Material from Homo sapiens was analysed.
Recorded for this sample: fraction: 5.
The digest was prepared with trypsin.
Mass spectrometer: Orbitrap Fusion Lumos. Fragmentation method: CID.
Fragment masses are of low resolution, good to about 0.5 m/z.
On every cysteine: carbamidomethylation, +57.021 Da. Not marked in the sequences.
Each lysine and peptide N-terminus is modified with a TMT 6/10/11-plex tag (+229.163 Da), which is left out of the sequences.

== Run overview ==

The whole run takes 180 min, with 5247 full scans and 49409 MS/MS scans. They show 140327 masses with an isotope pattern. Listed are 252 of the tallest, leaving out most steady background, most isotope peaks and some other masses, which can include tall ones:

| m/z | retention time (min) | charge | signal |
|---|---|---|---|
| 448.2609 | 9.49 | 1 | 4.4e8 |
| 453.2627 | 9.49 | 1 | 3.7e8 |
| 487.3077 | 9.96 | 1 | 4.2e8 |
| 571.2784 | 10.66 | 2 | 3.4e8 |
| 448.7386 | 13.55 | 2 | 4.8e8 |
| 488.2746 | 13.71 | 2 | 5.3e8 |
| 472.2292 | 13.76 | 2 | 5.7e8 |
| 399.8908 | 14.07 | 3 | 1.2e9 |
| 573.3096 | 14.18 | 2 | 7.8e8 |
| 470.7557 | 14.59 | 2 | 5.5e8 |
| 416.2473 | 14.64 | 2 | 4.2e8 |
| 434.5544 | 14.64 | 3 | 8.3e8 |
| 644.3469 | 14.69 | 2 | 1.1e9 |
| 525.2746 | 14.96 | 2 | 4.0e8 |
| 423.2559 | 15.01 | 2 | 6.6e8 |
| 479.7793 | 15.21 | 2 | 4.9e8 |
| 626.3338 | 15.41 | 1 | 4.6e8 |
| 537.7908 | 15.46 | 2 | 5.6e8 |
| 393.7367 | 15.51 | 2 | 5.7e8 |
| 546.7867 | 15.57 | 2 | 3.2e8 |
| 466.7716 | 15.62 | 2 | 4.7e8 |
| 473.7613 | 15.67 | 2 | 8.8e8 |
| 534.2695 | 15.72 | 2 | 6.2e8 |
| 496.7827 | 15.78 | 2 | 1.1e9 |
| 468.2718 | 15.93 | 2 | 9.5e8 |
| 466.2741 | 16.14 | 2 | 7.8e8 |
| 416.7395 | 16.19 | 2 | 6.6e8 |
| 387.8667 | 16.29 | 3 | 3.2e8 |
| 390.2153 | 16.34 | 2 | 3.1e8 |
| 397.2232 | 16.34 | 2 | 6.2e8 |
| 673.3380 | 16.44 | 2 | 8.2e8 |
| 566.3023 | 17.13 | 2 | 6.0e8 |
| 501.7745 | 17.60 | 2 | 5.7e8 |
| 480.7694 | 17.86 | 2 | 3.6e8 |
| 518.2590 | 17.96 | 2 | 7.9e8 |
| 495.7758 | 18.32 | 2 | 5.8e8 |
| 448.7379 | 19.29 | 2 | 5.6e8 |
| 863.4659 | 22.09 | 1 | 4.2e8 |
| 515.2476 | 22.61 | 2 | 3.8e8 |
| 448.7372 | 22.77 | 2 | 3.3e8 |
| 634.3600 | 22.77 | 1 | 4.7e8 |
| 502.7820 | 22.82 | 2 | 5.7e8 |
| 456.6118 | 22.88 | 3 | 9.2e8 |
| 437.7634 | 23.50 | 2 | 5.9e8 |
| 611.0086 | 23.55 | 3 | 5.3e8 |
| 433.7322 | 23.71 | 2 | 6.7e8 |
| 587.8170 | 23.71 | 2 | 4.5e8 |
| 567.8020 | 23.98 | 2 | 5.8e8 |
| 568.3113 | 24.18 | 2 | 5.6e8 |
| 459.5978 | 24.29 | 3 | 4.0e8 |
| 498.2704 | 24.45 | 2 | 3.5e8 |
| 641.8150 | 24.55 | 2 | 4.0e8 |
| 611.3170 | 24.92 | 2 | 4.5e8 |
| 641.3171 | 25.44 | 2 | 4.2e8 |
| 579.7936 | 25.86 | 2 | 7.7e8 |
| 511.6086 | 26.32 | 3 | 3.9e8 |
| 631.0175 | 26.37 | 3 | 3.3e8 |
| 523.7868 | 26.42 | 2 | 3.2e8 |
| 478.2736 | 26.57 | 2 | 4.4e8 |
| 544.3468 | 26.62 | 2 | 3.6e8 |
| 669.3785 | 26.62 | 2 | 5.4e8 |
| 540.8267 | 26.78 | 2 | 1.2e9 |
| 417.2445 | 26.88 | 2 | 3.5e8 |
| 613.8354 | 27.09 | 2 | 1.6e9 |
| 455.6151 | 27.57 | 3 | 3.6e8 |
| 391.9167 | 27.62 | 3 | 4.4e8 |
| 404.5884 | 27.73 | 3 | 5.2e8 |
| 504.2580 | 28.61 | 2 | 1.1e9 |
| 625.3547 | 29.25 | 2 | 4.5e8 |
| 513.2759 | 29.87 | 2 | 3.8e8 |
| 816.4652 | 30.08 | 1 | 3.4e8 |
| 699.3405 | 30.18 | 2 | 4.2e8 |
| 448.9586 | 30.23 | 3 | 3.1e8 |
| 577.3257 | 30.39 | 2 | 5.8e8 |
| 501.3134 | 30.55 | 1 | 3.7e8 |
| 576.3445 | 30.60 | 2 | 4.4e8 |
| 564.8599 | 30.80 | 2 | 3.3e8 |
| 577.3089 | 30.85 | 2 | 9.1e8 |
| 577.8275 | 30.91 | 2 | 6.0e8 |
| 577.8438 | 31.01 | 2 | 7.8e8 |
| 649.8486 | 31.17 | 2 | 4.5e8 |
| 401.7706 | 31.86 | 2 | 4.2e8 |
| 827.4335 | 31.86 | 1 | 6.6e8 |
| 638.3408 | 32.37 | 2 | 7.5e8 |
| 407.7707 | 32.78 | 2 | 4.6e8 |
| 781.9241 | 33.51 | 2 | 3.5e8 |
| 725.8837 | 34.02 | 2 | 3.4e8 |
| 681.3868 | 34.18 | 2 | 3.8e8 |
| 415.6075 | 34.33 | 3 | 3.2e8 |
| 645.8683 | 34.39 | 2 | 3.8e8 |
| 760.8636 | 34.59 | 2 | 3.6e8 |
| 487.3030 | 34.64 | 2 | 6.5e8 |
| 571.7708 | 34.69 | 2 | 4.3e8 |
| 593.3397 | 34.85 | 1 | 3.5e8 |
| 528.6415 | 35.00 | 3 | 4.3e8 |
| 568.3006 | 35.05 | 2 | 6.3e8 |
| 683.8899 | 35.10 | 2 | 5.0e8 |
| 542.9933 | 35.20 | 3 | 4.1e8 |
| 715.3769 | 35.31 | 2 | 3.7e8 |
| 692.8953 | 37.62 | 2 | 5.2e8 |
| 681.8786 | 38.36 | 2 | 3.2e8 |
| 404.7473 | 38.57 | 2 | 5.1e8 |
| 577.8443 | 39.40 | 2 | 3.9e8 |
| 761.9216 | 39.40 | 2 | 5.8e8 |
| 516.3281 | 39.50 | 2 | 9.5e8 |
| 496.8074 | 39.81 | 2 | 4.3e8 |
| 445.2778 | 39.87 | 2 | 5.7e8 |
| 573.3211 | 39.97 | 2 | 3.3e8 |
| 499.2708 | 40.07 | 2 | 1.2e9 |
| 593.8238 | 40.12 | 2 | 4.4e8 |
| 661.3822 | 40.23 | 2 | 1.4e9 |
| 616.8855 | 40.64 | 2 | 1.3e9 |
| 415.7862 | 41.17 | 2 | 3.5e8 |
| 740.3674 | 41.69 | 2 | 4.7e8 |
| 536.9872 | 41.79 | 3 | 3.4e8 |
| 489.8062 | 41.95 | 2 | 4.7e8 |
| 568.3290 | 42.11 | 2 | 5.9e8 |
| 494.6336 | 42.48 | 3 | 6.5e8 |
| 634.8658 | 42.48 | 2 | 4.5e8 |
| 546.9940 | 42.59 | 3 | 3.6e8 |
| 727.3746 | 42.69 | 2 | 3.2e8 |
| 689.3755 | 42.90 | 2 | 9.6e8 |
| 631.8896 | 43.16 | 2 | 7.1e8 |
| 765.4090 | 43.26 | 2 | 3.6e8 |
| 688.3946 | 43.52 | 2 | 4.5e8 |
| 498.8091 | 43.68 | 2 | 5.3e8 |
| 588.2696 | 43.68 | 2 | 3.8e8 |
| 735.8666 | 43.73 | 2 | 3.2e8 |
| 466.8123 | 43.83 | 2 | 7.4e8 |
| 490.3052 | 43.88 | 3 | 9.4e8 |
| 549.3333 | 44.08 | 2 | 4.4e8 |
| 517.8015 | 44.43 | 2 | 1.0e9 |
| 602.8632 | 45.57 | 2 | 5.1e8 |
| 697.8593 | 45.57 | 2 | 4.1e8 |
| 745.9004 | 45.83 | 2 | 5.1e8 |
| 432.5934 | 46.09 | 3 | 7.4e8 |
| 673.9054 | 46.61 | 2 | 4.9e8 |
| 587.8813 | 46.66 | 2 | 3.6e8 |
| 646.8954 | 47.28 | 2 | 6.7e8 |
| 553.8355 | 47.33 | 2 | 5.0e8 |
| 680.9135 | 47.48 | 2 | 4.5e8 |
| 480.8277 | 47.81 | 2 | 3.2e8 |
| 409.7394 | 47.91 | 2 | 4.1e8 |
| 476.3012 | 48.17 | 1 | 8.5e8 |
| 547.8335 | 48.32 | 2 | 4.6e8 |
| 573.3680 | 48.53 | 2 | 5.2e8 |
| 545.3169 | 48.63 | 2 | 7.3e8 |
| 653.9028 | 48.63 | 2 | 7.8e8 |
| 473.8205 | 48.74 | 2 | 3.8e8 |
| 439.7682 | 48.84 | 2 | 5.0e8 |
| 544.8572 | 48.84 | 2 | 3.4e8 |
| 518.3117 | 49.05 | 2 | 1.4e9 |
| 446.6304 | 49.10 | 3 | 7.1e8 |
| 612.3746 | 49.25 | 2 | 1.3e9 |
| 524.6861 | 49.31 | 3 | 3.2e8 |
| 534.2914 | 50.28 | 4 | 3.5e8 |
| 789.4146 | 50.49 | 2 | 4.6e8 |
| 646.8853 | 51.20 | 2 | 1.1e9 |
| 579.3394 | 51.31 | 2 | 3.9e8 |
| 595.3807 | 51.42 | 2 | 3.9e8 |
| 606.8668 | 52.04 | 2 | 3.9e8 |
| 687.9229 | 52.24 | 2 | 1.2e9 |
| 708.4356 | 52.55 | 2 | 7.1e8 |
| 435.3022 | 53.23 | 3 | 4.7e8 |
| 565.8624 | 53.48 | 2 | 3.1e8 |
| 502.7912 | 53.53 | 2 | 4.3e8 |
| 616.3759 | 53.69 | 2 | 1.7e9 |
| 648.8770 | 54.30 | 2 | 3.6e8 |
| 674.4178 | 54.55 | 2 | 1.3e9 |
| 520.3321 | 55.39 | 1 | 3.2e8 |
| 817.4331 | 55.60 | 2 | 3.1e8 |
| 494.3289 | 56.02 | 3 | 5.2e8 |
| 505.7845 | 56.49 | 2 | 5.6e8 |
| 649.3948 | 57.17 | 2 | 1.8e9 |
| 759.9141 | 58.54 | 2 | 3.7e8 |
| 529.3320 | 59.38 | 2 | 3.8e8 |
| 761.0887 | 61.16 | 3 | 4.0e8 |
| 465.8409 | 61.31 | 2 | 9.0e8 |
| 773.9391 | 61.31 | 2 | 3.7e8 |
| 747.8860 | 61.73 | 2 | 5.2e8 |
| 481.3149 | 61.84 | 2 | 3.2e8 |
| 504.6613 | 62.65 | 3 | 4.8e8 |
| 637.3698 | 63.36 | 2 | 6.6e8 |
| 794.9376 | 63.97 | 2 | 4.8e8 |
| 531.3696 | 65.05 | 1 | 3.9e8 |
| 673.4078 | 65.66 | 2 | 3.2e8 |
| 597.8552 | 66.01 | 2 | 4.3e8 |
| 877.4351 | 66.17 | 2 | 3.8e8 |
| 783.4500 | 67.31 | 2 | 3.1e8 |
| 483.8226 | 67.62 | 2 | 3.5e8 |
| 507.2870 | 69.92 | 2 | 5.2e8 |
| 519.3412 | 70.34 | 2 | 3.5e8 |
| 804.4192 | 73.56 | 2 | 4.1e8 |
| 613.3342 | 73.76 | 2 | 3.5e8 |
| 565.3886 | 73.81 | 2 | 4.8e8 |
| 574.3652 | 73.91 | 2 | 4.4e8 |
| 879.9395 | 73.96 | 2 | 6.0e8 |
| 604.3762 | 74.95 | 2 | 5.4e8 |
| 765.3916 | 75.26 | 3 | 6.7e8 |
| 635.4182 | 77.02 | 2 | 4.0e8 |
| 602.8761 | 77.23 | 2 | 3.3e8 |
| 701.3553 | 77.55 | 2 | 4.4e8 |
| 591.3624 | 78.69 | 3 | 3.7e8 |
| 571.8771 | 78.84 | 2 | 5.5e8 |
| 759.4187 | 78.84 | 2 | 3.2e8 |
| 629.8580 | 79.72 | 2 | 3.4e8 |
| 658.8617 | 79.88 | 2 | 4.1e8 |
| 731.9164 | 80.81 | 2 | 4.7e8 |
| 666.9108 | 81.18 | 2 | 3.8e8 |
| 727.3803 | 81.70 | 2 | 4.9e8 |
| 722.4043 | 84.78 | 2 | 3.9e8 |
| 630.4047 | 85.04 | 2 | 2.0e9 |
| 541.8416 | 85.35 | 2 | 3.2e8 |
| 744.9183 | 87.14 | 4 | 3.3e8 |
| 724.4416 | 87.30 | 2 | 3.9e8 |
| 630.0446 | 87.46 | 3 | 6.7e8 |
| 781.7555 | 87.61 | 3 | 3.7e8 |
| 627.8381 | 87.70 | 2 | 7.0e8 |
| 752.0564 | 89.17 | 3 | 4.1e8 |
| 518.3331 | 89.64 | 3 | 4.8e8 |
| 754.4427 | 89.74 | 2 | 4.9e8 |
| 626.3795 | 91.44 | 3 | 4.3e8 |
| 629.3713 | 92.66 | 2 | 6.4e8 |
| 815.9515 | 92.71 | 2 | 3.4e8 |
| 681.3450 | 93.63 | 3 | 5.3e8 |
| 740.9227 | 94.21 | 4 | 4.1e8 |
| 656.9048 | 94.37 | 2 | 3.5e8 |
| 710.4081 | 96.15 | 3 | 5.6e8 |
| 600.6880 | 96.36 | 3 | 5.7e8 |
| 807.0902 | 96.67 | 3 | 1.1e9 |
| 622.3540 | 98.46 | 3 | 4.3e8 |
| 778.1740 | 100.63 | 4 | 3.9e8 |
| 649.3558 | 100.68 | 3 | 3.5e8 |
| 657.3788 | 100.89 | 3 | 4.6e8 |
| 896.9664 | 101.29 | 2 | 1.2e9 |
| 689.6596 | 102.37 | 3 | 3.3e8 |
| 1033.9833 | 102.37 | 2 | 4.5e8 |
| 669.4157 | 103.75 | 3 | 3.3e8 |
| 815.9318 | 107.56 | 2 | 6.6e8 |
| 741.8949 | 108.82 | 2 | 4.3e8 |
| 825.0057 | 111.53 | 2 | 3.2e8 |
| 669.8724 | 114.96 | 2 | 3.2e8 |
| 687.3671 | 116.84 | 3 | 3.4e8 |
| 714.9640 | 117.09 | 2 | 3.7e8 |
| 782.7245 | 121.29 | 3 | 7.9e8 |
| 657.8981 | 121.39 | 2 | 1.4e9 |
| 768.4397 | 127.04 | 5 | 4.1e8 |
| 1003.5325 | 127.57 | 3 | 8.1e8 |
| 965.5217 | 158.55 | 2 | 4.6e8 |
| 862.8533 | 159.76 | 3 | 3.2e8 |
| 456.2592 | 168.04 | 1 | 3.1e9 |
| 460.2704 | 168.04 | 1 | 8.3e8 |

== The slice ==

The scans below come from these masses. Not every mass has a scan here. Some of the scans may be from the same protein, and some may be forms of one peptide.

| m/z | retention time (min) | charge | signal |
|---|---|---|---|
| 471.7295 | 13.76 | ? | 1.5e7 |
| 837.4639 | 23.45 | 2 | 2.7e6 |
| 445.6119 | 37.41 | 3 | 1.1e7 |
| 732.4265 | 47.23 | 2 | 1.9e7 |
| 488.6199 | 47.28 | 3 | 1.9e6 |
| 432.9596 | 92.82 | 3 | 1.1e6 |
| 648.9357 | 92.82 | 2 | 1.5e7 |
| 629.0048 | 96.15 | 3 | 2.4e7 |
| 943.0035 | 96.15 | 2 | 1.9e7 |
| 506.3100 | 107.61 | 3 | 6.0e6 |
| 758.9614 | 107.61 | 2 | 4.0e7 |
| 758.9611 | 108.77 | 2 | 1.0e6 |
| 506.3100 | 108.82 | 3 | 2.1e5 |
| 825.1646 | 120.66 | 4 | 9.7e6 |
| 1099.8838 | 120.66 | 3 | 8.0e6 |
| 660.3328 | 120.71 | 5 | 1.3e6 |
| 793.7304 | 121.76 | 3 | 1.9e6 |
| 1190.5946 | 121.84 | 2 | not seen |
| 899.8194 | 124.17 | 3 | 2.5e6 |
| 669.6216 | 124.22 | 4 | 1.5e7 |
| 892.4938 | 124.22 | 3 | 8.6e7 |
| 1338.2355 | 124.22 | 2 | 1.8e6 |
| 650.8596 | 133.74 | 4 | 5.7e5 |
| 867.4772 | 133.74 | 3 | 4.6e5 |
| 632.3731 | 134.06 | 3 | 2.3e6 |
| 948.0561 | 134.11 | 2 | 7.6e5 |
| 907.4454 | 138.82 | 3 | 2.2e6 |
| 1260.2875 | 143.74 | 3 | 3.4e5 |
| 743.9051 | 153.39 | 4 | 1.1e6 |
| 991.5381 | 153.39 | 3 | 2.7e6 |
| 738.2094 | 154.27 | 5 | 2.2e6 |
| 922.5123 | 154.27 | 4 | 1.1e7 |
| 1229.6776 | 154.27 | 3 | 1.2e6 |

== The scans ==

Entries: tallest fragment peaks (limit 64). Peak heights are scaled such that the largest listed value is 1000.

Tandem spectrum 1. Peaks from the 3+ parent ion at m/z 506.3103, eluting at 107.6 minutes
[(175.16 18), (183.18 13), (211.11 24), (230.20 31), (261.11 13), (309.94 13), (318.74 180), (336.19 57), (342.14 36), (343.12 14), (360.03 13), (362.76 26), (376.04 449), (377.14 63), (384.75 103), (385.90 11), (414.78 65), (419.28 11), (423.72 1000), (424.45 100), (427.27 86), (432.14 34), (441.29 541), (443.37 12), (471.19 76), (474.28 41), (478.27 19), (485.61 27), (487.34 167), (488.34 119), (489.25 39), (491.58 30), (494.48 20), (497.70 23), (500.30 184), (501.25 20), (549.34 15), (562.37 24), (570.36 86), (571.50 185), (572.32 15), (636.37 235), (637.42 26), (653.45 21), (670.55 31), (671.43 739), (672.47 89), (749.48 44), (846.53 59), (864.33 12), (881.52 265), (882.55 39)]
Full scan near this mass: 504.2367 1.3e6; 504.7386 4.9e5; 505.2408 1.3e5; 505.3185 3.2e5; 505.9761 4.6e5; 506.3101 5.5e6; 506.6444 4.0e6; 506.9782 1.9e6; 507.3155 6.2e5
Peak labels: {"y3 +MEK": 636.37, "y3^2": 318.74, "y4 +L": 749.48, "y5 +P": 846.53, "y5^2": 423.72, "y6^2 +T": 474.28, "b3 +NLL": 570.36, "b4 +T": 671.43, "b4^2": 336.19, "b5^2 +P": 384.75, "b6 +L": 881.52, "b6^2": 441.29, "b8^2 +ME": 571.50, "y2-H2O": 487.34, "y5-H2O^2": 414.78, "b4-H2O": 653.45, "b8-H2O^2": 562.37, "b5-H2O^2 or y1": 376.04, "precursor-H2O^3": 500.30, "y3 iso1": 637.42, "b4 iso1": 672.47, "b6 iso1": 882.55}
Proposed peptide: NLLTPLMEK
ID confidence: 99%
Next best: n/a

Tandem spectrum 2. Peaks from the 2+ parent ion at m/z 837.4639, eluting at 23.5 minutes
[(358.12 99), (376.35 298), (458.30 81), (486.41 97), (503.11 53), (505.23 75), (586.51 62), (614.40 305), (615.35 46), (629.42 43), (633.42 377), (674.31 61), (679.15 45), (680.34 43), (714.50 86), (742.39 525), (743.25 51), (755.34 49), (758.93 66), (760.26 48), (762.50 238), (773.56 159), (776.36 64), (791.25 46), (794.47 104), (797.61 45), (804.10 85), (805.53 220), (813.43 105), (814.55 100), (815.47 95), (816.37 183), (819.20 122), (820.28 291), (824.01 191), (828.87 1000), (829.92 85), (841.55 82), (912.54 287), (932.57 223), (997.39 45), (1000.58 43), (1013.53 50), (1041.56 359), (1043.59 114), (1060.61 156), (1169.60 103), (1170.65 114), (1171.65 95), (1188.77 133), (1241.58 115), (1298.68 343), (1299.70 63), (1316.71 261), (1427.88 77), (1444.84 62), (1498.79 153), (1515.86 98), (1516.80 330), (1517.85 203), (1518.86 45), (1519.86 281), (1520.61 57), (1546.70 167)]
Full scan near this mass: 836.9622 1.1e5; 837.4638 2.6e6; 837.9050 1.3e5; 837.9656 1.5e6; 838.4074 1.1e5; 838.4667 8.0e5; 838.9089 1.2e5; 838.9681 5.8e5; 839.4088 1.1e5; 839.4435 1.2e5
Peak labels: {"y1 +K": 376.35, "y2 +E": 505.23, "y3 +Q": 633.42, "y4 +E": 762.50, "y6 +VA": 932.57, "y7 +Q": 1060.61, "y8 +Q": 1188.77, "y9 +Q": 1316.71, "b1 +Q": 358.12, "b2 +Q": 486.41, "b3 +Q": 614.40, "b4 +Q": 742.39, "b5 +V": 841.55, "b6 +A": 912.54, "b7 +E": 1041.56, "b8 +Q": 1169.60, "b9 +E": 1298.68, "y5-NH3": 816.37, "y7-NH3": 1043.59, "y8-H2O": 1170.65, "a2": 458.30, "a4": 714.50, "a7": 1013.53, "precursor-H2O^2": 828.87, "b4 iso1": 743.25}
Proposed peptide: QQQQVAEQEK
ID confidence: 99%
Next best: n/a

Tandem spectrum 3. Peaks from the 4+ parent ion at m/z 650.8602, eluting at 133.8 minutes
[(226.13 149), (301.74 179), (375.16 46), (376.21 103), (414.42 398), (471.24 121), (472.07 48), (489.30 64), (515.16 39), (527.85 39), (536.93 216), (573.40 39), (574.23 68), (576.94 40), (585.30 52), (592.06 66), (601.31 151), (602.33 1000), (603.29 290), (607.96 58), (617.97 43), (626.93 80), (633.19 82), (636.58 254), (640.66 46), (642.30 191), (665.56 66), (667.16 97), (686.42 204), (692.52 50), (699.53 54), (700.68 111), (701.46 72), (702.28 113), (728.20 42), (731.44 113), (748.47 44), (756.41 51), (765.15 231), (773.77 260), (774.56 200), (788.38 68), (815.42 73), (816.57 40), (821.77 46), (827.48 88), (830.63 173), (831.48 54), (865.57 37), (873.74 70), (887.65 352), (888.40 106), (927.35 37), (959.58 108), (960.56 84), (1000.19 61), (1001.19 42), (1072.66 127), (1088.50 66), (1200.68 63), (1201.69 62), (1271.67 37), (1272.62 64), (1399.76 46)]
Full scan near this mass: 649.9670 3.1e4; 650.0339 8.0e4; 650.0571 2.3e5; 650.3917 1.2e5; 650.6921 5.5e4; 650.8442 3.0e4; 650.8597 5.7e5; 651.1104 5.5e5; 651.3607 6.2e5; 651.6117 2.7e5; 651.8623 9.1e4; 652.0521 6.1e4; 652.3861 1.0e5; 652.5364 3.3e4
Peak labels: {"y1 +K": 376.21, "y3 +PE": 602.33, "y3^2": 301.74, "y5 +PQ": 827.48, "y5^2": 414.42, "y6^2 +N": 471.24, "y7^2 +L": 527.85, "y9^2 +QM[Oxidation]": 665.56, "b3 +ETL": 573.40, "b4 +I": 686.42, "b6 +SW": 959.58, "b7 +L": 1072.66, "b7^2": 536.93, "b8 +Q": 1200.68, "b9 +A": 1271.67, "b9^2": 636.58, "b10 +Q": 1399.76, "b11^2 +M[Oxidation]": 773.77, "b12^2 +L": 830.63, "b13^2 +N": 887.65, "b15^2 +PQ": 1000.19, "y3-NH3": 585.30, "y8^2 or b8^2": 601.31, "b10^2 or y10^2": 700.68, "y11^2 or b11-H2O^2": 765.15, "y3 iso1": 603.29, "b6 iso1": 960.56}
Proposed peptide: ETLISWLQAQM[Oxidation]LNPQPEK
ID confidence: 99%
Next best: n/a

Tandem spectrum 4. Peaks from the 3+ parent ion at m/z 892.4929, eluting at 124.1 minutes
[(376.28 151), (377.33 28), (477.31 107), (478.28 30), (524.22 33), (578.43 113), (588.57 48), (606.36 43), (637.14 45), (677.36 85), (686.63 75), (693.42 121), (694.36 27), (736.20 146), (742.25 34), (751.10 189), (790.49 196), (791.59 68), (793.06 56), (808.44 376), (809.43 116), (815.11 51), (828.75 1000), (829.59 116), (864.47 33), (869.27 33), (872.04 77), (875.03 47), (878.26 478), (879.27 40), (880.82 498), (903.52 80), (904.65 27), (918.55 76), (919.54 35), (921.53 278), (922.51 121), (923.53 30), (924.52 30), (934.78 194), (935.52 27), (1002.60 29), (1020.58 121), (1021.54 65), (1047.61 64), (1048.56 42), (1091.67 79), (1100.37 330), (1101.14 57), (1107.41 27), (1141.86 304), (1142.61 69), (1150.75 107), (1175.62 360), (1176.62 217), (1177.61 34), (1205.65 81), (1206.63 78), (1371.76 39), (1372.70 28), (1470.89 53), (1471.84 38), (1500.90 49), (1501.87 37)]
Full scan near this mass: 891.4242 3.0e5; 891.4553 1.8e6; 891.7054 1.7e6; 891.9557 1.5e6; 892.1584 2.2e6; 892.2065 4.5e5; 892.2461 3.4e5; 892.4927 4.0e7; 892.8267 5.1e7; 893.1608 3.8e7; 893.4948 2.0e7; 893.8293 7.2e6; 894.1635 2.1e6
Peak labels: {"y1 +K": 376.28, "y2 +T": 477.31, "y3 +T": 578.43, "y4 +D": 693.42, "y5 +D": 808.44, "y6 +I": 921.53, "y7 +V": 1020.58, "y8 +A": 1091.67, "y9 +N": 1205.65, "y12 +PVV": 1500.90, "y12^2": 751.10, "y13^2 +Q": 815.11, "b4": 606.36, "b5 +A": 677.36, "b6 +L": 790.49, "b7 +Q": 918.55, "b8 +E": 1047.61, "b9 +Q": 1175.62, "b11 +PV": 1371.76, "b12 +V": 1470.89, "b12^2": 736.20, "b13^2 +N": 793.06, "b14^2 +A": 828.75, "b15^2 +V": 878.26, "b19^2": 1100.37, "b20^2 +T": 1150.75, "y6-H2O": 903.52, "y7-H2O": 1002.60, "b20-H2O^2": 1141.86, "b16^2 or y15-H2O^2": 934.78, "y1 iso1": 377.33, "y2 iso1": 478.28, "y4 iso1": 694.36, "b6 iso1": 791.59, "y5 iso1": 809.43, "y6-H2O iso1": 904.65, "b7 iso1": 919.54, "y6 iso1": 922.51, "y7 iso1": 1021.54, "b8 iso1": 1048.56, "b9 iso1": 1176.62, "b11 iso1": 1372.70, "b12 iso1": 1471.84, "y12 iso1": 1501.87}
Proposed peptide: ASAFALQEQPVVNAVIDDTTK
ID confidence: 99%
Next best: n/a

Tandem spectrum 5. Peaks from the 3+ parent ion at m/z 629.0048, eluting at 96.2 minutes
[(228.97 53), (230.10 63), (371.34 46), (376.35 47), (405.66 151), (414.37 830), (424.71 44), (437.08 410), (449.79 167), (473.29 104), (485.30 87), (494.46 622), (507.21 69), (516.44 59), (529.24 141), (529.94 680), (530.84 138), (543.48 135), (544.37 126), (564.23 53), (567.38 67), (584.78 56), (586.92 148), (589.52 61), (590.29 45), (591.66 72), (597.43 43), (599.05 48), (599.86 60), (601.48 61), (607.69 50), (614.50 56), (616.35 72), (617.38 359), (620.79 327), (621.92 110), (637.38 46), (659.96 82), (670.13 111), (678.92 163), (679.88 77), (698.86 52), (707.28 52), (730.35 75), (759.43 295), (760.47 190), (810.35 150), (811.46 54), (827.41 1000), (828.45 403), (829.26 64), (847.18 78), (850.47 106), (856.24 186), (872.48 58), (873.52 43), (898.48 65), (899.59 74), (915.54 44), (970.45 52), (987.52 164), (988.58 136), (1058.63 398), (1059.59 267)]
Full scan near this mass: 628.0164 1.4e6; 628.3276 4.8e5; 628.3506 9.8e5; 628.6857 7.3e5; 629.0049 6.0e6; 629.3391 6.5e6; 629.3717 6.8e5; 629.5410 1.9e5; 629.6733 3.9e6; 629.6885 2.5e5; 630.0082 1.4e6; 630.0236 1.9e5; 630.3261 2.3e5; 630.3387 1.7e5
Peak labels: {"y4": 529.24, "y5 +S": 616.35, "y6 +N": 730.35, "y7 +P": 827.41, "y7^2": 414.37, "y8 +A": 898.48, "y8^2": 449.79, "y9^2 +D": 507.21, "b3 +LTV": 543.48, "b5 +TD": 759.43, "b6 +L": 872.48, "b7 +D": 987.52, "b7^2": 494.46, "b8 +A": 1058.63, "b8^2": 529.94, "b11^2 +PNS": 678.92, "b14^2 +PAW": 856.24, "y7-NH3": 810.35, "b7-H2O^2": 485.30, "b11-H2O^2": 670.13, "y7-NH3^2 or y7-H2O^2": 405.66, "y7-NH3 iso1": 811.46, "y7 iso1": 828.45, "b8 iso1": 1059.59}
Proposed peptide: LTVTDLDAPNSPAWR
ID confidence: 99%
Next best: n/a

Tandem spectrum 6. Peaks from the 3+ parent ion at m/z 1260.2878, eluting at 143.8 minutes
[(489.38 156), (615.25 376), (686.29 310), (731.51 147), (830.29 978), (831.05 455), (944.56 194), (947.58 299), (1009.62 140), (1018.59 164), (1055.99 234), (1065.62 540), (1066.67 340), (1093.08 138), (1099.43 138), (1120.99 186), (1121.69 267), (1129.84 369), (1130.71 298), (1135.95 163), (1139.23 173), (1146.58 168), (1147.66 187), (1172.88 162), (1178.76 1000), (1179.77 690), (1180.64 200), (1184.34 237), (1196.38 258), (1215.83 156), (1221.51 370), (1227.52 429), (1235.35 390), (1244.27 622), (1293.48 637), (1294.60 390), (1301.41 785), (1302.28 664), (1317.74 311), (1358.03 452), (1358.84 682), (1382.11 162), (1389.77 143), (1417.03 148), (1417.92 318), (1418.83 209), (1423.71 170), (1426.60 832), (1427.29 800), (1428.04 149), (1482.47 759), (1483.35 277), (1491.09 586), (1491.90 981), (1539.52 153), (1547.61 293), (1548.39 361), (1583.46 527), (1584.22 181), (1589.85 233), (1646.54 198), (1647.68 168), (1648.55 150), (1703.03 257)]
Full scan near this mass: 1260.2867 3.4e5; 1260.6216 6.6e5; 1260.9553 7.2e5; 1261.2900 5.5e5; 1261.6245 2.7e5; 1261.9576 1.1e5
Peak labels: no ion series assigned
Proposed peptide: unknown

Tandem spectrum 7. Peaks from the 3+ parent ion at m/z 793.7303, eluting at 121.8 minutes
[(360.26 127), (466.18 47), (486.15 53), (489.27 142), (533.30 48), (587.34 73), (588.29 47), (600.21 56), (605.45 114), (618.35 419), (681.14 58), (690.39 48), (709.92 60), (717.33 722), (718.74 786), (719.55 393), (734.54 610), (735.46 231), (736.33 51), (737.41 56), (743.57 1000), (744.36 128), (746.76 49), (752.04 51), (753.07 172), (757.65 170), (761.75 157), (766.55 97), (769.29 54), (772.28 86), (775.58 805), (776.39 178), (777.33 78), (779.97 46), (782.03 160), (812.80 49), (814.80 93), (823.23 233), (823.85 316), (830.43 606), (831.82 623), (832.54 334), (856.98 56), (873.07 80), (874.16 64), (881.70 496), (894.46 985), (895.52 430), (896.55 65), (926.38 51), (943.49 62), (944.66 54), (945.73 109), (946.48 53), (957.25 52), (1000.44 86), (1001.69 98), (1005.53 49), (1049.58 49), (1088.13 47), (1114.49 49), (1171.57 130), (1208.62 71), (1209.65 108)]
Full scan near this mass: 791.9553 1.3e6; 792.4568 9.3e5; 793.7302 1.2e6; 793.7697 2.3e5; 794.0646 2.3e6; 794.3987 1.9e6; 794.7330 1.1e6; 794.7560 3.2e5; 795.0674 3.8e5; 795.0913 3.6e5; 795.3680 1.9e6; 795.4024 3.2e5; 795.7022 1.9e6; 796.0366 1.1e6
Peak labels: {"y3 +GQR": 360.26, "y4 +E": 489.27, "y5 +E": 618.35, "y6 +V": 717.33, "y7 +I": 830.43, "y8 +L": 943.49, "y9 +G": 1000.44, "y10 +N": 1114.49, "y11 +G": 1171.57, "y14^2 +PGC": 743.57, "y15^2 +C": 823.85, "b3 +MLL": 587.34, "b4 +F": 734.54, "b5 +C": 894.46, "b8 +PGC": 1208.62, "b10^2 +GN": 690.39, "b11^2 +G": 718.74, "b12^2 +L": 775.58, "b13^2 +I": 831.82, "b14^2 +V": 881.70, "y5-H2O": 600.21, "b11-H2O^2": 709.92, "b12-H2O^2": 766.55, "b16-H2O^2 or y18-NH3^2": 1001.69, "b4 iso1": 735.46, "b5 iso1": 895.52}
Proposed peptide: MLLFCPGCGNGLIVEEGQR
ID confidence: 99%
Next best: n/a

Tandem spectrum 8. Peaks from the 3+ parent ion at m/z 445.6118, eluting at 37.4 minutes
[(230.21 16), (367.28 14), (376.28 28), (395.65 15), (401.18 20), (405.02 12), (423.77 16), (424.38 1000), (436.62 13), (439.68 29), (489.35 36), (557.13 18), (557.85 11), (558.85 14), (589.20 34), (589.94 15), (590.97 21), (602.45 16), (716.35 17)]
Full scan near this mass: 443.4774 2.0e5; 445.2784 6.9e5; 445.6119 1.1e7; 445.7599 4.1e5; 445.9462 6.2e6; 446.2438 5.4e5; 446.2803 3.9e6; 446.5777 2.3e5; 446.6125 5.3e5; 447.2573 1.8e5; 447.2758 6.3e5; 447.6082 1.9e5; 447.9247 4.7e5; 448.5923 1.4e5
Peak labels: {"y1 +K": 376.28, "y2 +L": 489.35}
Proposed peptide: RAM[Oxidation]EILK
ID confidence: 75%
Next best: RAM[Oxidation]ELLK [15%]
Leucine and isoleucine cannot be told apart here.

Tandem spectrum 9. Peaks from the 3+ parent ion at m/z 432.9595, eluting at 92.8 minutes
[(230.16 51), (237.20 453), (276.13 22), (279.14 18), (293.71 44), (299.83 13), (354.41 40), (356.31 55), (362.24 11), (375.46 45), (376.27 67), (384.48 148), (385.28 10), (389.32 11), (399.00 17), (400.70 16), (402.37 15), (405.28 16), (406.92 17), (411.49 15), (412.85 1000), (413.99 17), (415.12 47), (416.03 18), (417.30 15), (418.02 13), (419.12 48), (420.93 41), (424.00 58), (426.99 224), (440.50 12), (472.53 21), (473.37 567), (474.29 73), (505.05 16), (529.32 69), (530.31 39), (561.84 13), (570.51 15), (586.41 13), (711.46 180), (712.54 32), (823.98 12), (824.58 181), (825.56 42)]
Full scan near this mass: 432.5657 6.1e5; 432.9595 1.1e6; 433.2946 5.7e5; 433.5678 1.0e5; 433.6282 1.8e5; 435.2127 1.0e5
Peak labels: {"y1 +K": 376.27, "y2 +P": 473.37, "y2^2": 237.20, "y3^2 +L": 293.71, "b5": 711.46, "b5^2": 356.31, "b6 +L": 824.58, "b6^2": 412.85, "precursor-H2O^3": 426.99, "y2 iso1": 474.29, "b5 iso1": 712.54, "b6 iso1": 825.56}
Proposed peptide: GLTPLLPK
ID confidence: 99%
Next best: n/a

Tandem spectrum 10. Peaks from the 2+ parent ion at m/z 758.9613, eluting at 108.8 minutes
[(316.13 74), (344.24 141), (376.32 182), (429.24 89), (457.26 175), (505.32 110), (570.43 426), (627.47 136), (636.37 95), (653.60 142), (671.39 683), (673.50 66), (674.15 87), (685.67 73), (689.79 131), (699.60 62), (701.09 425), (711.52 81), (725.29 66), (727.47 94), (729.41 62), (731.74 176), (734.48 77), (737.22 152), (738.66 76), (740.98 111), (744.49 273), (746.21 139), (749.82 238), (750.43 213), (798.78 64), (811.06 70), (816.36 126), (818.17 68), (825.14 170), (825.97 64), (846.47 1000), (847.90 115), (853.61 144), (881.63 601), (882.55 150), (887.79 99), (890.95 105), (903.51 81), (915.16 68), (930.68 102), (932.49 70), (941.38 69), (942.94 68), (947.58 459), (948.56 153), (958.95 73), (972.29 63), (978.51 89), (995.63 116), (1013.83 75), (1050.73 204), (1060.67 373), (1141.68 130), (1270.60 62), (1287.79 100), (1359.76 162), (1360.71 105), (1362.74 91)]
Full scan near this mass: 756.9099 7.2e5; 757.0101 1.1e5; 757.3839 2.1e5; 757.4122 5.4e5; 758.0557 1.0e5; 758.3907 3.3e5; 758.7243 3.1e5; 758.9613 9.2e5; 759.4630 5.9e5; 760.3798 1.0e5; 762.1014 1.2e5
The same neutral mass as scan 1, at another charge. The peaks in common include scan 1's b3, b4, b6, y3 and y5.
Peak labels: {"y1 +K": 376.32, "y2 +E": 505.32, "y3 +M": 636.37, "y5 +PL": 846.47, "y6 +T": 947.58, "y7 +L": 1060.67, "b1 +N": 344.24, "b2 +L": 457.26, "b3 +L": 570.43, "b4 +T": 671.39, "b6 +PL": 881.63, "b8 +ME": 1141.68, "b7-NH3": 995.63, "a1": 316.13, "a2": 429.24, "a6": 853.61, "precursor-H2O^2": 749.82, "b6 iso1": 882.55, "y6 iso1": 948.56}
Proposed peptide: NLLTPLMEK
ID confidence: 99%
Next best: n/a

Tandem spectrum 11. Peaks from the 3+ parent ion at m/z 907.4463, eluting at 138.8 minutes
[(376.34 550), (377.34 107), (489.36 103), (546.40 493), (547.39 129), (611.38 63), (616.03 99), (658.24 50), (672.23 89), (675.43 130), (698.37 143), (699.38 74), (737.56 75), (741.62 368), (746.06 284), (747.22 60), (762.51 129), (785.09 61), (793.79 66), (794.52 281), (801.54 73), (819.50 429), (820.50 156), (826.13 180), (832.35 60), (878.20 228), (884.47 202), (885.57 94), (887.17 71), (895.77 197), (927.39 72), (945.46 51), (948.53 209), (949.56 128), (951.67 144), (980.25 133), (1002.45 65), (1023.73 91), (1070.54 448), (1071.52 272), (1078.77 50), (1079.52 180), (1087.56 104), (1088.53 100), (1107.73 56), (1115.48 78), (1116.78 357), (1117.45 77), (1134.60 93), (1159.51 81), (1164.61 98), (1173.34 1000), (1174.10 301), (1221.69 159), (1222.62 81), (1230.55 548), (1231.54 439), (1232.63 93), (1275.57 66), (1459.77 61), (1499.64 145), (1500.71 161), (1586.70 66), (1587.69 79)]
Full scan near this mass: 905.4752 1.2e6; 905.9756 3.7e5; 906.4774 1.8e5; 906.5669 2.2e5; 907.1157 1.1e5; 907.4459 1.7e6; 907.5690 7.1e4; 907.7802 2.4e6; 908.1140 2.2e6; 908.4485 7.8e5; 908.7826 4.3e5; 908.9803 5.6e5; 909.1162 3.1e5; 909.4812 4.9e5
Peak labels: {"y1 +K": 376.34, "y2 +L": 489.36, "y3 +G": 546.40, "y4 +E": 675.43, "y5 +S": 762.51, "y6 +G": 819.50, "y7 +E": 948.53, "y8 +W": 1134.60, "y9 +S": 1221.69, "y9^2": 611.38, "y12^2 +PTA": 746.06, "y13^2 +C": 826.13, "b4": 698.37, "b5 +W": 884.47, "b6 +W": 1070.54, "b7 +C": 1230.55, "b7^2": 616.03, "b10 +PTA": 1499.64, "b11 +S": 1586.70, "b11^2": 793.79, "b12^2 +W": 887.17, "b13^2 +E": 951.67, "b14^2 +G": 980.25, "b15^2 +S": 1023.73, "b17^2 +EG": 1116.78, "b18^2 +L": 1173.34, "y6-H2O": 801.54, "y10-NH3": 1275.57, "b10-H2O^2": 741.62, "b11-H2O^2": 785.09, "b12-H2O^2": 878.20, "b17-H2O^2": 1107.73, "y3 iso1": 547.39, "b4 iso1": 699.38, "y6 iso1": 820.50, "b5 iso1": 885.57, "y7 iso1": 949.56, "b6 iso1": 1071.52, "y9 iso1": 1222.62, "b7 iso1": 1231.54, "b10 iso1": 1500.71, "b11 iso1": 1587.69}
Proposed peptide: FTGYWWCPTASWEGSEGLK
ID confidence: 99%
Next best: n/a

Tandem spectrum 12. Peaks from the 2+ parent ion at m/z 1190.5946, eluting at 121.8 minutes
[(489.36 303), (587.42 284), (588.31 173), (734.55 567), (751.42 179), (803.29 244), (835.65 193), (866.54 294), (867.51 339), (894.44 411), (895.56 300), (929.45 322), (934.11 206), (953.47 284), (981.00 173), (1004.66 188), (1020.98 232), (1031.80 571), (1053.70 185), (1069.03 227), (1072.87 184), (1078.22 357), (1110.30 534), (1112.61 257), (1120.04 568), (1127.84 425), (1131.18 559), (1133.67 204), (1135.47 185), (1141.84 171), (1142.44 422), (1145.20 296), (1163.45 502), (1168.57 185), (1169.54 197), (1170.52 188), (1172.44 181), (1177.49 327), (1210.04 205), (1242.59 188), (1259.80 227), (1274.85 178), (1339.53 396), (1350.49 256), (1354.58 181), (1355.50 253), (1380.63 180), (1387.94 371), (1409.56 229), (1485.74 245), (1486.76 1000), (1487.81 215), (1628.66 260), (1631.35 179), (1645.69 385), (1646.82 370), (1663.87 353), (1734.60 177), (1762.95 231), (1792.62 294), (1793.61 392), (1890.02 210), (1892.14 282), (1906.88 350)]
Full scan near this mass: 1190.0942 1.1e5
Relative to scan 7, the neutral mass is about 1.01 Da heavier. Recurring here: that scan's b3, b4, b5 and y4.
Peak labels: {"y4": 489.36, "y11": 1172.44, "y14 +PGC": 1486.76, "y15 +C": 1646.82, "y16 +F": 1793.61, "y17 +L": 1906.88, "b3 +MLL": 587.42, "b4 +F": 734.55, "b5 +C": 894.44, "b10": 1380.63, "b13 +GLI": 1663.87, "b14 +V": 1762.95, "b15 +E": 1892.14, "a5": 866.54, "b5 iso1": 895.56, "y14 iso1": 1487.81}
Proposed peptide: MLLFCPGCGN[Deamidated]GLIVEEGQR
ID confidence: 75%
Next best: n/a

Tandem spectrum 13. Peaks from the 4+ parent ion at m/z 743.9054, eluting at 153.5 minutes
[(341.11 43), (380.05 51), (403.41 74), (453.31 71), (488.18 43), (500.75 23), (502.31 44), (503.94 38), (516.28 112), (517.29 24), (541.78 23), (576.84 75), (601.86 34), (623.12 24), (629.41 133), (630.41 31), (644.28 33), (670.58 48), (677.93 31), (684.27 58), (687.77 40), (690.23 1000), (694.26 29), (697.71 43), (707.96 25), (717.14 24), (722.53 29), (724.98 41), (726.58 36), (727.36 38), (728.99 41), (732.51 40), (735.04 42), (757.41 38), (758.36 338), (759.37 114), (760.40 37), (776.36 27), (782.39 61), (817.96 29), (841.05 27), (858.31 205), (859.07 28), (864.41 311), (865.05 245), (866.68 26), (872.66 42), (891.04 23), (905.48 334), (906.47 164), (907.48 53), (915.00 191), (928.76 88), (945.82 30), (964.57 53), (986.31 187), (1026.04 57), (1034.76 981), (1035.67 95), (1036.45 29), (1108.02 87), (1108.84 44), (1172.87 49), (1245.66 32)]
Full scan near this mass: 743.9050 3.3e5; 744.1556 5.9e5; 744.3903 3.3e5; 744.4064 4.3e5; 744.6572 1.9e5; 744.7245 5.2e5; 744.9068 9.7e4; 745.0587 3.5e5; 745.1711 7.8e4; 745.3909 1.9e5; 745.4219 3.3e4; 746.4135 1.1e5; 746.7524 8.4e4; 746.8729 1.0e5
Peak labels: {"y4": 502.31, "y13^2": 864.41, "y14^2 +Q": 928.76, "y15^2 +D": 986.31, "y16^2 +P": 1034.76, "y16^3": 690.23, "y17^2 +F": 1108.02, "b3 +SQA": 516.28, "b4 +L": 629.41, "b6 +EF": 905.48, "b9 +PDQ": 1245.66, "b5 or y11^2": 758.36, "b3 iso1": 517.29, "b4 iso1": 630.41, "b6 iso1": 906.47}
Proposed peptide: SQALEFPDQPDIAEDLKDLITR
ID confidence: 90%
Next best: n/a

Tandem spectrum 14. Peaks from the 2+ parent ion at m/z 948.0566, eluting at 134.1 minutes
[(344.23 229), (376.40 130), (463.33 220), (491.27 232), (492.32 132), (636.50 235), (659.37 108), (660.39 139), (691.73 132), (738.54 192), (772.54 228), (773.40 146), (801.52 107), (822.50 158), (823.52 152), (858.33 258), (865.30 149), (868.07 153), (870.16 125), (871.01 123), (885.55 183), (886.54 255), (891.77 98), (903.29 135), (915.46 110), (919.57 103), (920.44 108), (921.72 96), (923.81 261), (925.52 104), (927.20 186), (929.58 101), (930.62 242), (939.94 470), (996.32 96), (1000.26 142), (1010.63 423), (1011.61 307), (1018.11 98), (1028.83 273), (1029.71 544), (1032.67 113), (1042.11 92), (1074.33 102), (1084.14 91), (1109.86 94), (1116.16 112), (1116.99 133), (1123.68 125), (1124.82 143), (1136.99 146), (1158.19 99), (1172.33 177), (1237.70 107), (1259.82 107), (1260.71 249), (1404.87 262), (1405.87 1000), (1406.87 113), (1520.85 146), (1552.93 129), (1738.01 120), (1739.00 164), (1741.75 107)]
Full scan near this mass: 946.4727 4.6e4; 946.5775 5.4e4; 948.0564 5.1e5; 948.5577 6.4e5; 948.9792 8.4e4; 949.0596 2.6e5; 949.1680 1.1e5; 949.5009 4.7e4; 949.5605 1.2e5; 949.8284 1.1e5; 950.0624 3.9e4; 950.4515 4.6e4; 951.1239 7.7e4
Peak labels: {"y1 +K": 376.40, "y3 +FL": 636.50, "y5 +GE": 822.50, "y7 +ST": 1010.63, "y8 +L": 1123.68, "y11 +PAL": 1404.87, "b1 +N": 344.23, "b2 +F": 491.27, "b4 +PA": 659.37, "b5 +L": 772.54, "b6 +L": 885.55, "b10": 1259.82, "a2": 463.33, "precursor-NH3^2": 939.94, "b5 iso1": 773.40, "y7 iso1": 1011.61}
Proposed peptide: NFPALLSTGEFLK
ID confidence: 99%
Next best: n/a

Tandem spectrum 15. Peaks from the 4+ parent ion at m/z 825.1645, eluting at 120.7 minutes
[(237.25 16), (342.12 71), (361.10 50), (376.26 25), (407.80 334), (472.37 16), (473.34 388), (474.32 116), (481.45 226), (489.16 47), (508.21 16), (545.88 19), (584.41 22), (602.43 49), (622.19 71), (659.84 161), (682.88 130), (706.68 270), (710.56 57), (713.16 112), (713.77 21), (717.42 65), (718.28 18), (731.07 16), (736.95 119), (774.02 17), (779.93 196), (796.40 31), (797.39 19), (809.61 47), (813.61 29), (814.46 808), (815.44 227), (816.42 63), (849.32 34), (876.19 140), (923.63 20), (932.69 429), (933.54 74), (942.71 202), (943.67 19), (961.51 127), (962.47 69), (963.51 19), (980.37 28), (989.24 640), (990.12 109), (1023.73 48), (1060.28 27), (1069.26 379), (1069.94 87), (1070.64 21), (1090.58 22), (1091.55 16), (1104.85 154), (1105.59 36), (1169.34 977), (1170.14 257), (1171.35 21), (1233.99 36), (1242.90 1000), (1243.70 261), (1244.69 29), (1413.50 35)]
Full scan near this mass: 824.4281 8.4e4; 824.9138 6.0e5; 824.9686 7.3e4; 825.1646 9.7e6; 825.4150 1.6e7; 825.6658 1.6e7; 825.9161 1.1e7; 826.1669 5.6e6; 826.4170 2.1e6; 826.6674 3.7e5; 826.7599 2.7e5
Peak labels: {"y1 +K": 376.26, "y2 +P": 473.34, "y3 +E": 602.43, "y4 +D": 717.42, "y5 +P": 814.46, "y5^2": 407.80, "y6 +F": 961.51, "y6^2": 481.45, "y7 +E": 1090.58, "b10^2": 710.56, "b13^2 +SED": 876.19, "b14^2 +I": 932.69, "b15^2 +L": 989.24, "b16^2 +C": 1069.26, "b17^2 +A": 1104.85, "b18^2 +E": 1169.34, "b19^2 +F": 1242.90, "b22^2 +PDE": 1413.50, "y3-H2O": 584.41, "y5-H2O": 796.40, "b12-H2O^2": 809.61, "y2 iso1": 474.32, "y4 iso1": 718.28, "y5-H2O iso1": 797.39, "y5 iso1": 815.44, "y6 iso1": 962.47, "y7 iso1": 1091.55}
Proposed peptide: LYYHVLGTDQSEDILCAEFPDEPK
ID confidence: 99%
Next best: n/a

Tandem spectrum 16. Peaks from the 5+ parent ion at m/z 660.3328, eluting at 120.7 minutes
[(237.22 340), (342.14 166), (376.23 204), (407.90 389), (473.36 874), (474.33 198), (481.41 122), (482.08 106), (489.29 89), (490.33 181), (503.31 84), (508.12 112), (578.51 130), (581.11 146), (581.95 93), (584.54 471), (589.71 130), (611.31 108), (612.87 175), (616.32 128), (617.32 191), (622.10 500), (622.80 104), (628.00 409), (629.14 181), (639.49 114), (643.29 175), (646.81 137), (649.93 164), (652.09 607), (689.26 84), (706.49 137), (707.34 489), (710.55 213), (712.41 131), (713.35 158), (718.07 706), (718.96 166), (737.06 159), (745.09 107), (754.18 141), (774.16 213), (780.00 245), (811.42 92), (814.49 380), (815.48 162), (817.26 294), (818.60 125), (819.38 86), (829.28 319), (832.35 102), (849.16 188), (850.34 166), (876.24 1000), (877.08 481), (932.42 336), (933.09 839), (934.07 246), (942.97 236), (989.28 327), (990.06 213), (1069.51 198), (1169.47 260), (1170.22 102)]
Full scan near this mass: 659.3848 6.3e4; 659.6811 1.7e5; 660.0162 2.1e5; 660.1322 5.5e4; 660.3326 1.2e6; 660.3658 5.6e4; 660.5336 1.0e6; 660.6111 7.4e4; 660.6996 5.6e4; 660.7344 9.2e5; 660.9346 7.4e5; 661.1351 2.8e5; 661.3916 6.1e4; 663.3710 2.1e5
The same neutral mass as scan 15, at another charge and at about the same time. Shared peaks include scan 15's b15^2, b16^2, b18^2, y1, y2, y5, y5^2 and y6^2.
Peak labels: {"y1 +K": 376.23, "y2 +P": 473.36, "y2^2": 237.22, "y5 +PDE": 814.49, "y5^2": 407.90, "y6^2 +F": 481.41, "y10^2": 718.07, "y12^2 +DI": 832.35, "b10^2": 710.55, "b11^2 +S": 754.18, "b12^2 +E": 818.60, "b13^2 +D": 876.24, "b14^2 +I": 932.42, "b15^2 +L": 989.28, "b16^2 +C": 1069.51, "b18^2 +AE": 1169.47, "y2 iso1": 474.33, "y5 iso1": 815.48}
Proposed peptide: LYYHVLGTDQSEDILCAEFPDEPK
ID confidence: 99%
Next best: n/a

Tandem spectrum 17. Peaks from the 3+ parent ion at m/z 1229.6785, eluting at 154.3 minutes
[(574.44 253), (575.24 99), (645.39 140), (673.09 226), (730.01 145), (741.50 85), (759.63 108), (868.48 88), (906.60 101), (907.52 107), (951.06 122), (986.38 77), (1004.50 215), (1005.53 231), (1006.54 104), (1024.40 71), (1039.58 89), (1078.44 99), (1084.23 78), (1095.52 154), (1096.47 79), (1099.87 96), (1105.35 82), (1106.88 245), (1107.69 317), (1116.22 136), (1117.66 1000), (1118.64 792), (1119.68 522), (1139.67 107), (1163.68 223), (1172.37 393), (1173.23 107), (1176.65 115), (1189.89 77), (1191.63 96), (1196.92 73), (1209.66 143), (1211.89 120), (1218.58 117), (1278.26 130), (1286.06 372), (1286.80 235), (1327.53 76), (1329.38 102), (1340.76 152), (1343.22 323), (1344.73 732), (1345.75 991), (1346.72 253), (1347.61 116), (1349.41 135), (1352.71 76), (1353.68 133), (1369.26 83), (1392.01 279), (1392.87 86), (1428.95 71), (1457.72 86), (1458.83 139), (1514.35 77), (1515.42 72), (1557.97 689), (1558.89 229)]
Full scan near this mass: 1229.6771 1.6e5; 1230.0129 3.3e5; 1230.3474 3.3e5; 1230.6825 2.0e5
Peak labels: {"y3 +PTK": 574.44, "y4 +A": 645.39, "y6 +FN": 906.60, "y7 +V": 1005.53, "y9 +GN": 1176.65, "y11 +PA": 1344.73, "y11^2": 673.09, "y12 +L": 1457.72, "y25^2": 1286.06, "y27^2 +VI": 1392.01, "b8": 1004.50, "b9 +I": 1117.66, "b23^2": 1172.37, "b24-H2O^2": 1211.89, "y3 iso1": 575.24, "y7 iso1": 1006.54, "b9 iso1": 1118.64}
Proposed peptide: DVGFGSLVIPGGSVASNLATSALPAGNVFNAPTK
ID confidence: 90%
Next best: n/a

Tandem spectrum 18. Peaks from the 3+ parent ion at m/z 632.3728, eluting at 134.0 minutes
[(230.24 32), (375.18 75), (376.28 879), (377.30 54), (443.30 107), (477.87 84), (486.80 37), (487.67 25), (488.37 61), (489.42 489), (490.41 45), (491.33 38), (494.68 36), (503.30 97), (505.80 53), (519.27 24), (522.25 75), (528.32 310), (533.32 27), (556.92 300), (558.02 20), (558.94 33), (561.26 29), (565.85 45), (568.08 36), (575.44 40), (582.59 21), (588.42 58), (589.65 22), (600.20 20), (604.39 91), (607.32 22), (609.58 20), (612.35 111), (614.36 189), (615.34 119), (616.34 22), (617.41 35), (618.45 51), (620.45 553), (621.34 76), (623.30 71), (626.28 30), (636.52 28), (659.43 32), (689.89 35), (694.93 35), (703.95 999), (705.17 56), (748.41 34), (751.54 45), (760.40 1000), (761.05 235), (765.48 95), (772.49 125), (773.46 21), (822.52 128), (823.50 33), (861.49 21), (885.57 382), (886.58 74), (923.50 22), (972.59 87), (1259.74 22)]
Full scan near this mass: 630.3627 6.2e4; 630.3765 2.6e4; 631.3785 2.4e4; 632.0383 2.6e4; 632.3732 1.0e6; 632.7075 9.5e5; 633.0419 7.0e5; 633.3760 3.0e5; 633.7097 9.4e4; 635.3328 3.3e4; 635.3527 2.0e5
Same neutral mass as scan 14, in a different charge state and at about the same time. Shared peaks include scan 14's b4, b5, b6, b10, y1, y3 and y5.
Peak labels: {"y1 +K": 376.28, "y2 +L": 489.42, "y3 +F": 636.52, "y4 +E": 765.48, "y5 +G": 822.52, "y6 +T": 923.50, "y7^2 +S": 505.80, "b3 +NFP": 588.42, "b4 +A": 659.43, "b5 +L": 772.49, "b6 +L": 885.57, "b6^2": 443.30, "b7 +S": 972.59, "b7^2": 486.80, "b9^2 +TG": 565.85, "b10 +E": 1259.74, "b11^2 +F": 703.95, "b12^2 +L": 760.40, "y3-H2O": 618.45, "b7-H2O^2": 477.87, "b8-H2O^2": 528.32, "b9-H2O^2": 556.92, "y1 iso1": 377.30, "y2 iso1": 490.41, "b5 iso1": 773.46, "y5 iso1": 823.50, "b6 iso1": 886.58}
Proposed peptide: NFPALLSTGEFLK
ID confidence: 99%
Next best: n/a

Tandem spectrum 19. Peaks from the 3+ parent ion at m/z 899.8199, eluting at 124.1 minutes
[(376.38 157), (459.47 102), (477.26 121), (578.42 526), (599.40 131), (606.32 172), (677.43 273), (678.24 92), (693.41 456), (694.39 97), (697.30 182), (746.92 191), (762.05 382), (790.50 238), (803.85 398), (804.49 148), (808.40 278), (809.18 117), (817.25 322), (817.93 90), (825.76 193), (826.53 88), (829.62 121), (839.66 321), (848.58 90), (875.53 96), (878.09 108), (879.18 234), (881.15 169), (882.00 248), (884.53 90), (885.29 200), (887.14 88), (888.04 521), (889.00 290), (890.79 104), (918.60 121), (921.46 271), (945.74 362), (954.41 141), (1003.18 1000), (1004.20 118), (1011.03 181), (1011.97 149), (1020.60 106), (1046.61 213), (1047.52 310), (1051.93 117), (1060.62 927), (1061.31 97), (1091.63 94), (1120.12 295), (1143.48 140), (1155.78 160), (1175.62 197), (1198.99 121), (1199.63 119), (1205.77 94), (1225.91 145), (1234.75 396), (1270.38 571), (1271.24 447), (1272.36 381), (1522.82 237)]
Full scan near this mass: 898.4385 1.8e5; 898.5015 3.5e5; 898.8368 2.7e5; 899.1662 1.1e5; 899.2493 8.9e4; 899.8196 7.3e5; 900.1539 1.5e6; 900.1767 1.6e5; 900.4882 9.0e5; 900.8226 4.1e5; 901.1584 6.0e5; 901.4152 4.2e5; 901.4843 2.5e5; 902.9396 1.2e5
Peak labels: no ion series assigned
Proposed peptide: no reliable match

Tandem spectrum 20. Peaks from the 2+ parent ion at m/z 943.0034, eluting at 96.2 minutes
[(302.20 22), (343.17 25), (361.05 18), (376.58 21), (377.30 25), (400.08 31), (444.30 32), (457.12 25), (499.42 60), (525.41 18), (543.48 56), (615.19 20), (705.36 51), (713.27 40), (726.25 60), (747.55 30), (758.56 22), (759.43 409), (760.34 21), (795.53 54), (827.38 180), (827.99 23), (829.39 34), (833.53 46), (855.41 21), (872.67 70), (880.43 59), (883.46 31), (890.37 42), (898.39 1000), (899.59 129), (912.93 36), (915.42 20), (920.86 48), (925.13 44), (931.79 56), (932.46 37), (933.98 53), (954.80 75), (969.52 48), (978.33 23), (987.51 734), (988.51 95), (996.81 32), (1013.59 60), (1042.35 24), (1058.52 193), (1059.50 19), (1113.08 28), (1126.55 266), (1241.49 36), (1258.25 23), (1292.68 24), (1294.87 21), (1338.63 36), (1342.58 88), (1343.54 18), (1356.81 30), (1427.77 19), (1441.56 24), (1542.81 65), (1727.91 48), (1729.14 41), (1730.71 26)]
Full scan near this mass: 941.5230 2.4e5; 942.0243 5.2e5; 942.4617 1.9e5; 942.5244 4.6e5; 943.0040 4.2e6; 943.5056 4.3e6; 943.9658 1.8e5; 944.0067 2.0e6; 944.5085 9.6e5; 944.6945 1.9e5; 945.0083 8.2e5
The same neutral mass as scan 5, at another charge and at about the same time. Shared peaks include scan 5's b3, b5, b6, b7, b8, y7 and y8.
Peak labels: {"y2 +WR": 361.05, "y7": 827.38, "y8 +A": 898.39, "y9 +D": 1013.59, "y10 +L": 1126.55, "y11 +D": 1241.49, "y12 +T": 1342.58, "y13 +V": 1441.56, "y14 +T": 1542.81, "b2 +LT": 444.30, "b3 +V": 543.48, "b5 +TD": 759.43, "b6 +L": 872.67, "b7 +D": 987.51, "b8 +A": 1058.52, "b11 +PNS": 1356.81, "y6-NH3": 713.27, "y8-H2O": 880.43, "b3-H2O": 525.41, "b7-H2O": 969.52, "b11-H2O": 1338.63, "precursor-H2O^2": 933.98, "b5 iso1": 760.34, "y8 iso1": 899.59, "b7 iso1": 988.51, "b8 iso1": 1059.50, "y12 iso1": 1343.54}
Proposed peptide: LTVTDLDAPNSPAWR
ID confidence: 99%
Next best: n/a

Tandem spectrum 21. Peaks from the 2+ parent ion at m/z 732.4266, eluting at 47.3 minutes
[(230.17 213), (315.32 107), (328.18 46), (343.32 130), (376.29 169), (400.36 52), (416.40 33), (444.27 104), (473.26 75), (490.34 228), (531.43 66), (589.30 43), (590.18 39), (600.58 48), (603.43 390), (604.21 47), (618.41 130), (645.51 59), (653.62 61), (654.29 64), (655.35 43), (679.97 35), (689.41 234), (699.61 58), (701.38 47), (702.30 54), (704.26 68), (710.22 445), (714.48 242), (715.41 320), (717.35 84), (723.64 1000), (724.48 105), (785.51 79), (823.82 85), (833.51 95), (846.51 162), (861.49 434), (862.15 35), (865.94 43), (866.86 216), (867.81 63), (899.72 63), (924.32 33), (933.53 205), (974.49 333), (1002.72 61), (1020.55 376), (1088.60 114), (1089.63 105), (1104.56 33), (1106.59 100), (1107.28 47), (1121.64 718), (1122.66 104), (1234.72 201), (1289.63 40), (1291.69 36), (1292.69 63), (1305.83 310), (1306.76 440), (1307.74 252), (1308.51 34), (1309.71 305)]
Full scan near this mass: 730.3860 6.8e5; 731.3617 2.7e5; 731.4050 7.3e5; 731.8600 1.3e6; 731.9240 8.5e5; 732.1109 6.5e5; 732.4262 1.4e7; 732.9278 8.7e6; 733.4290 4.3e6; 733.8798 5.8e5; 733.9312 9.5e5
Peak labels: {"y1 +K": 376.29, "y2 +N": 490.34, "y3 +I": 603.43, "y5 +NE": 846.51, "y6 +S": 933.53, "y7 +S": 1020.55, "y8 +T": 1121.64, "b1 +L": 343.32, "b2 +T": 444.27, "b3 +S": 531.43, "b4 +S": 618.41, "b6 +NE": 861.49, "b7 +I": 974.49, "b8 +N": 1088.60, "y2-NH3": 473.26, "y8-NH3": 1104.56, "a1": 315.32, "a2": 416.40, "a6": 833.51, "y4-H2O or b5-H2O": 714.48, "b5-NH3 or y4-NH3": 715.41, "precursor-H2O^2": 723.64, "y8 iso1": 1122.66}
Proposed peptide: LTSSNEINK
ID confidence: 99%
Next best: n/a

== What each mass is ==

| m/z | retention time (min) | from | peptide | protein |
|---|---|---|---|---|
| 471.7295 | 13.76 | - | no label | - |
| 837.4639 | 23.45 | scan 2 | QQQQVAEQEK | TP53BP2 |
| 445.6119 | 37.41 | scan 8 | RAM[Oxidation]EILK (I or L uncertain) | RIC8A (or a close relative) |
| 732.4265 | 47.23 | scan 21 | LTSSNEINK | SCAF8 |
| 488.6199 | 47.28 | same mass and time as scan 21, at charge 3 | LTSSNEINK | SCAF8 |
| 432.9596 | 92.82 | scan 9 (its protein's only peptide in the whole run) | GLTPLLPK | MAP4 (or a close relative) (rests on one peptide) |
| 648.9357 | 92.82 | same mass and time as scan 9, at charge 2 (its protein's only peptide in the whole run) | GLTPLLPK | MAP4 (or a close relative) (rests on one peptide) |
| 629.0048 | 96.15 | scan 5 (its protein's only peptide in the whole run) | LTVTDLDAPNSPAWR | CDH3 (rests on one peptide) |
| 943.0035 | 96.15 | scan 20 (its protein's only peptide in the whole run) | LTVTDLDAPNSPAWR | CDH3 (rests on one peptide) |
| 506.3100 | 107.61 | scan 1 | NLLTPLMEK | XPOT |
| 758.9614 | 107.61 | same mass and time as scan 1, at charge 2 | NLLTPLMEK | XPOT |
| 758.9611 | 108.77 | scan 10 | NLLTPLMEK | XPOT |
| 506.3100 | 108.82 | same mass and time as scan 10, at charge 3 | NLLTPLMEK | XPOT |
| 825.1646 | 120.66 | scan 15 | LYYHVLGTDQSEDILCAEFPDEPK | PREP |
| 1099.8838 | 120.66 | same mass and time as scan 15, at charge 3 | LYYHVLGTDQSEDILCAEFPDEPK | PREP |
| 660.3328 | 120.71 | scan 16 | LYYHVLGTDQSEDILCAEFPDEPK | PREP |
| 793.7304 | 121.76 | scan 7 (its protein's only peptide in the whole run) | MLLFCPGCGNGLIVEEGQR | POLR3K (rests on one peptide) |
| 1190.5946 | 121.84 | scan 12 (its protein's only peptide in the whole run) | MLLFCPGCGN[Deamidated]GLIVEEGQR (uncertain) | POLR3K, if the peptide is right (rests on one peptide) |
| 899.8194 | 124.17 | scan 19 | no label | - |
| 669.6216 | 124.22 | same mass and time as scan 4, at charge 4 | ASAFALQEQPVVNAVIDDTTK | DLST |
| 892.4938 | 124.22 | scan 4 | ASAFALQEQPVVNAVIDDTTK | DLST |
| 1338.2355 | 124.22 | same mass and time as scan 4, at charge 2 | ASAFALQEQPVVNAVIDDTTK | DLST |
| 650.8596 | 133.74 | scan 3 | ETLISWLQAQM[Oxidation]LNPQPEK | XPOT |
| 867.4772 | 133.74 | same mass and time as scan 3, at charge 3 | ETLISWLQAQM[Oxidation]LNPQPEK | XPOT |
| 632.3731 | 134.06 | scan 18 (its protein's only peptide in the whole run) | NFPALLSTGEFLK | KLHL9 (or a close relative) (rests on one peptide) |
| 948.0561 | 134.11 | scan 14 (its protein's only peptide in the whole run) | NFPALLSTGEFLK | KLHL9 (or a close relative) (rests on one peptide) |
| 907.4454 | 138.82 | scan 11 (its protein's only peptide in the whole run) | FTGYWWCPTASWEGSEGLK | DPP9 (rests on one peptide) |
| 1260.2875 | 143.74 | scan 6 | no label | - |
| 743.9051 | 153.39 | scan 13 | SQALEFPDQPDIAEDLKDLITR | CAMKK2 |
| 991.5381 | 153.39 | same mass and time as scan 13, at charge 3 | SQALEFPDQPDIAEDLKDLITR | CAMKK2 |
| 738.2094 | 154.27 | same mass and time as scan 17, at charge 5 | DVGFGSLVIPGGSVASNLATSALPAGNVFNAPTK | SCAF8 |
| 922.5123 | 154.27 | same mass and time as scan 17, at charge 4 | DVGFGSLVIPGGSVASNLATSALPAGNVFNAPTK | SCAF8 |
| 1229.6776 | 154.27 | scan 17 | DVGFGSLVIPGGSVASNLATSALPAGNVFNAPTK | SCAF8 |

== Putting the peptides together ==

- Scans 1, 3 and 10: 2 peptides of Exportin-T (XPOT, O43592). These scans cover residues 81-98 and 619-627 of its 962 residues.
- Scans 17 and 21: 2 peptides of SR-related and CTD-associated factor 8 (SCAF8, Q9UPN6). These scans cover residues 729-762 and 1240-1248 of its 1271 residues.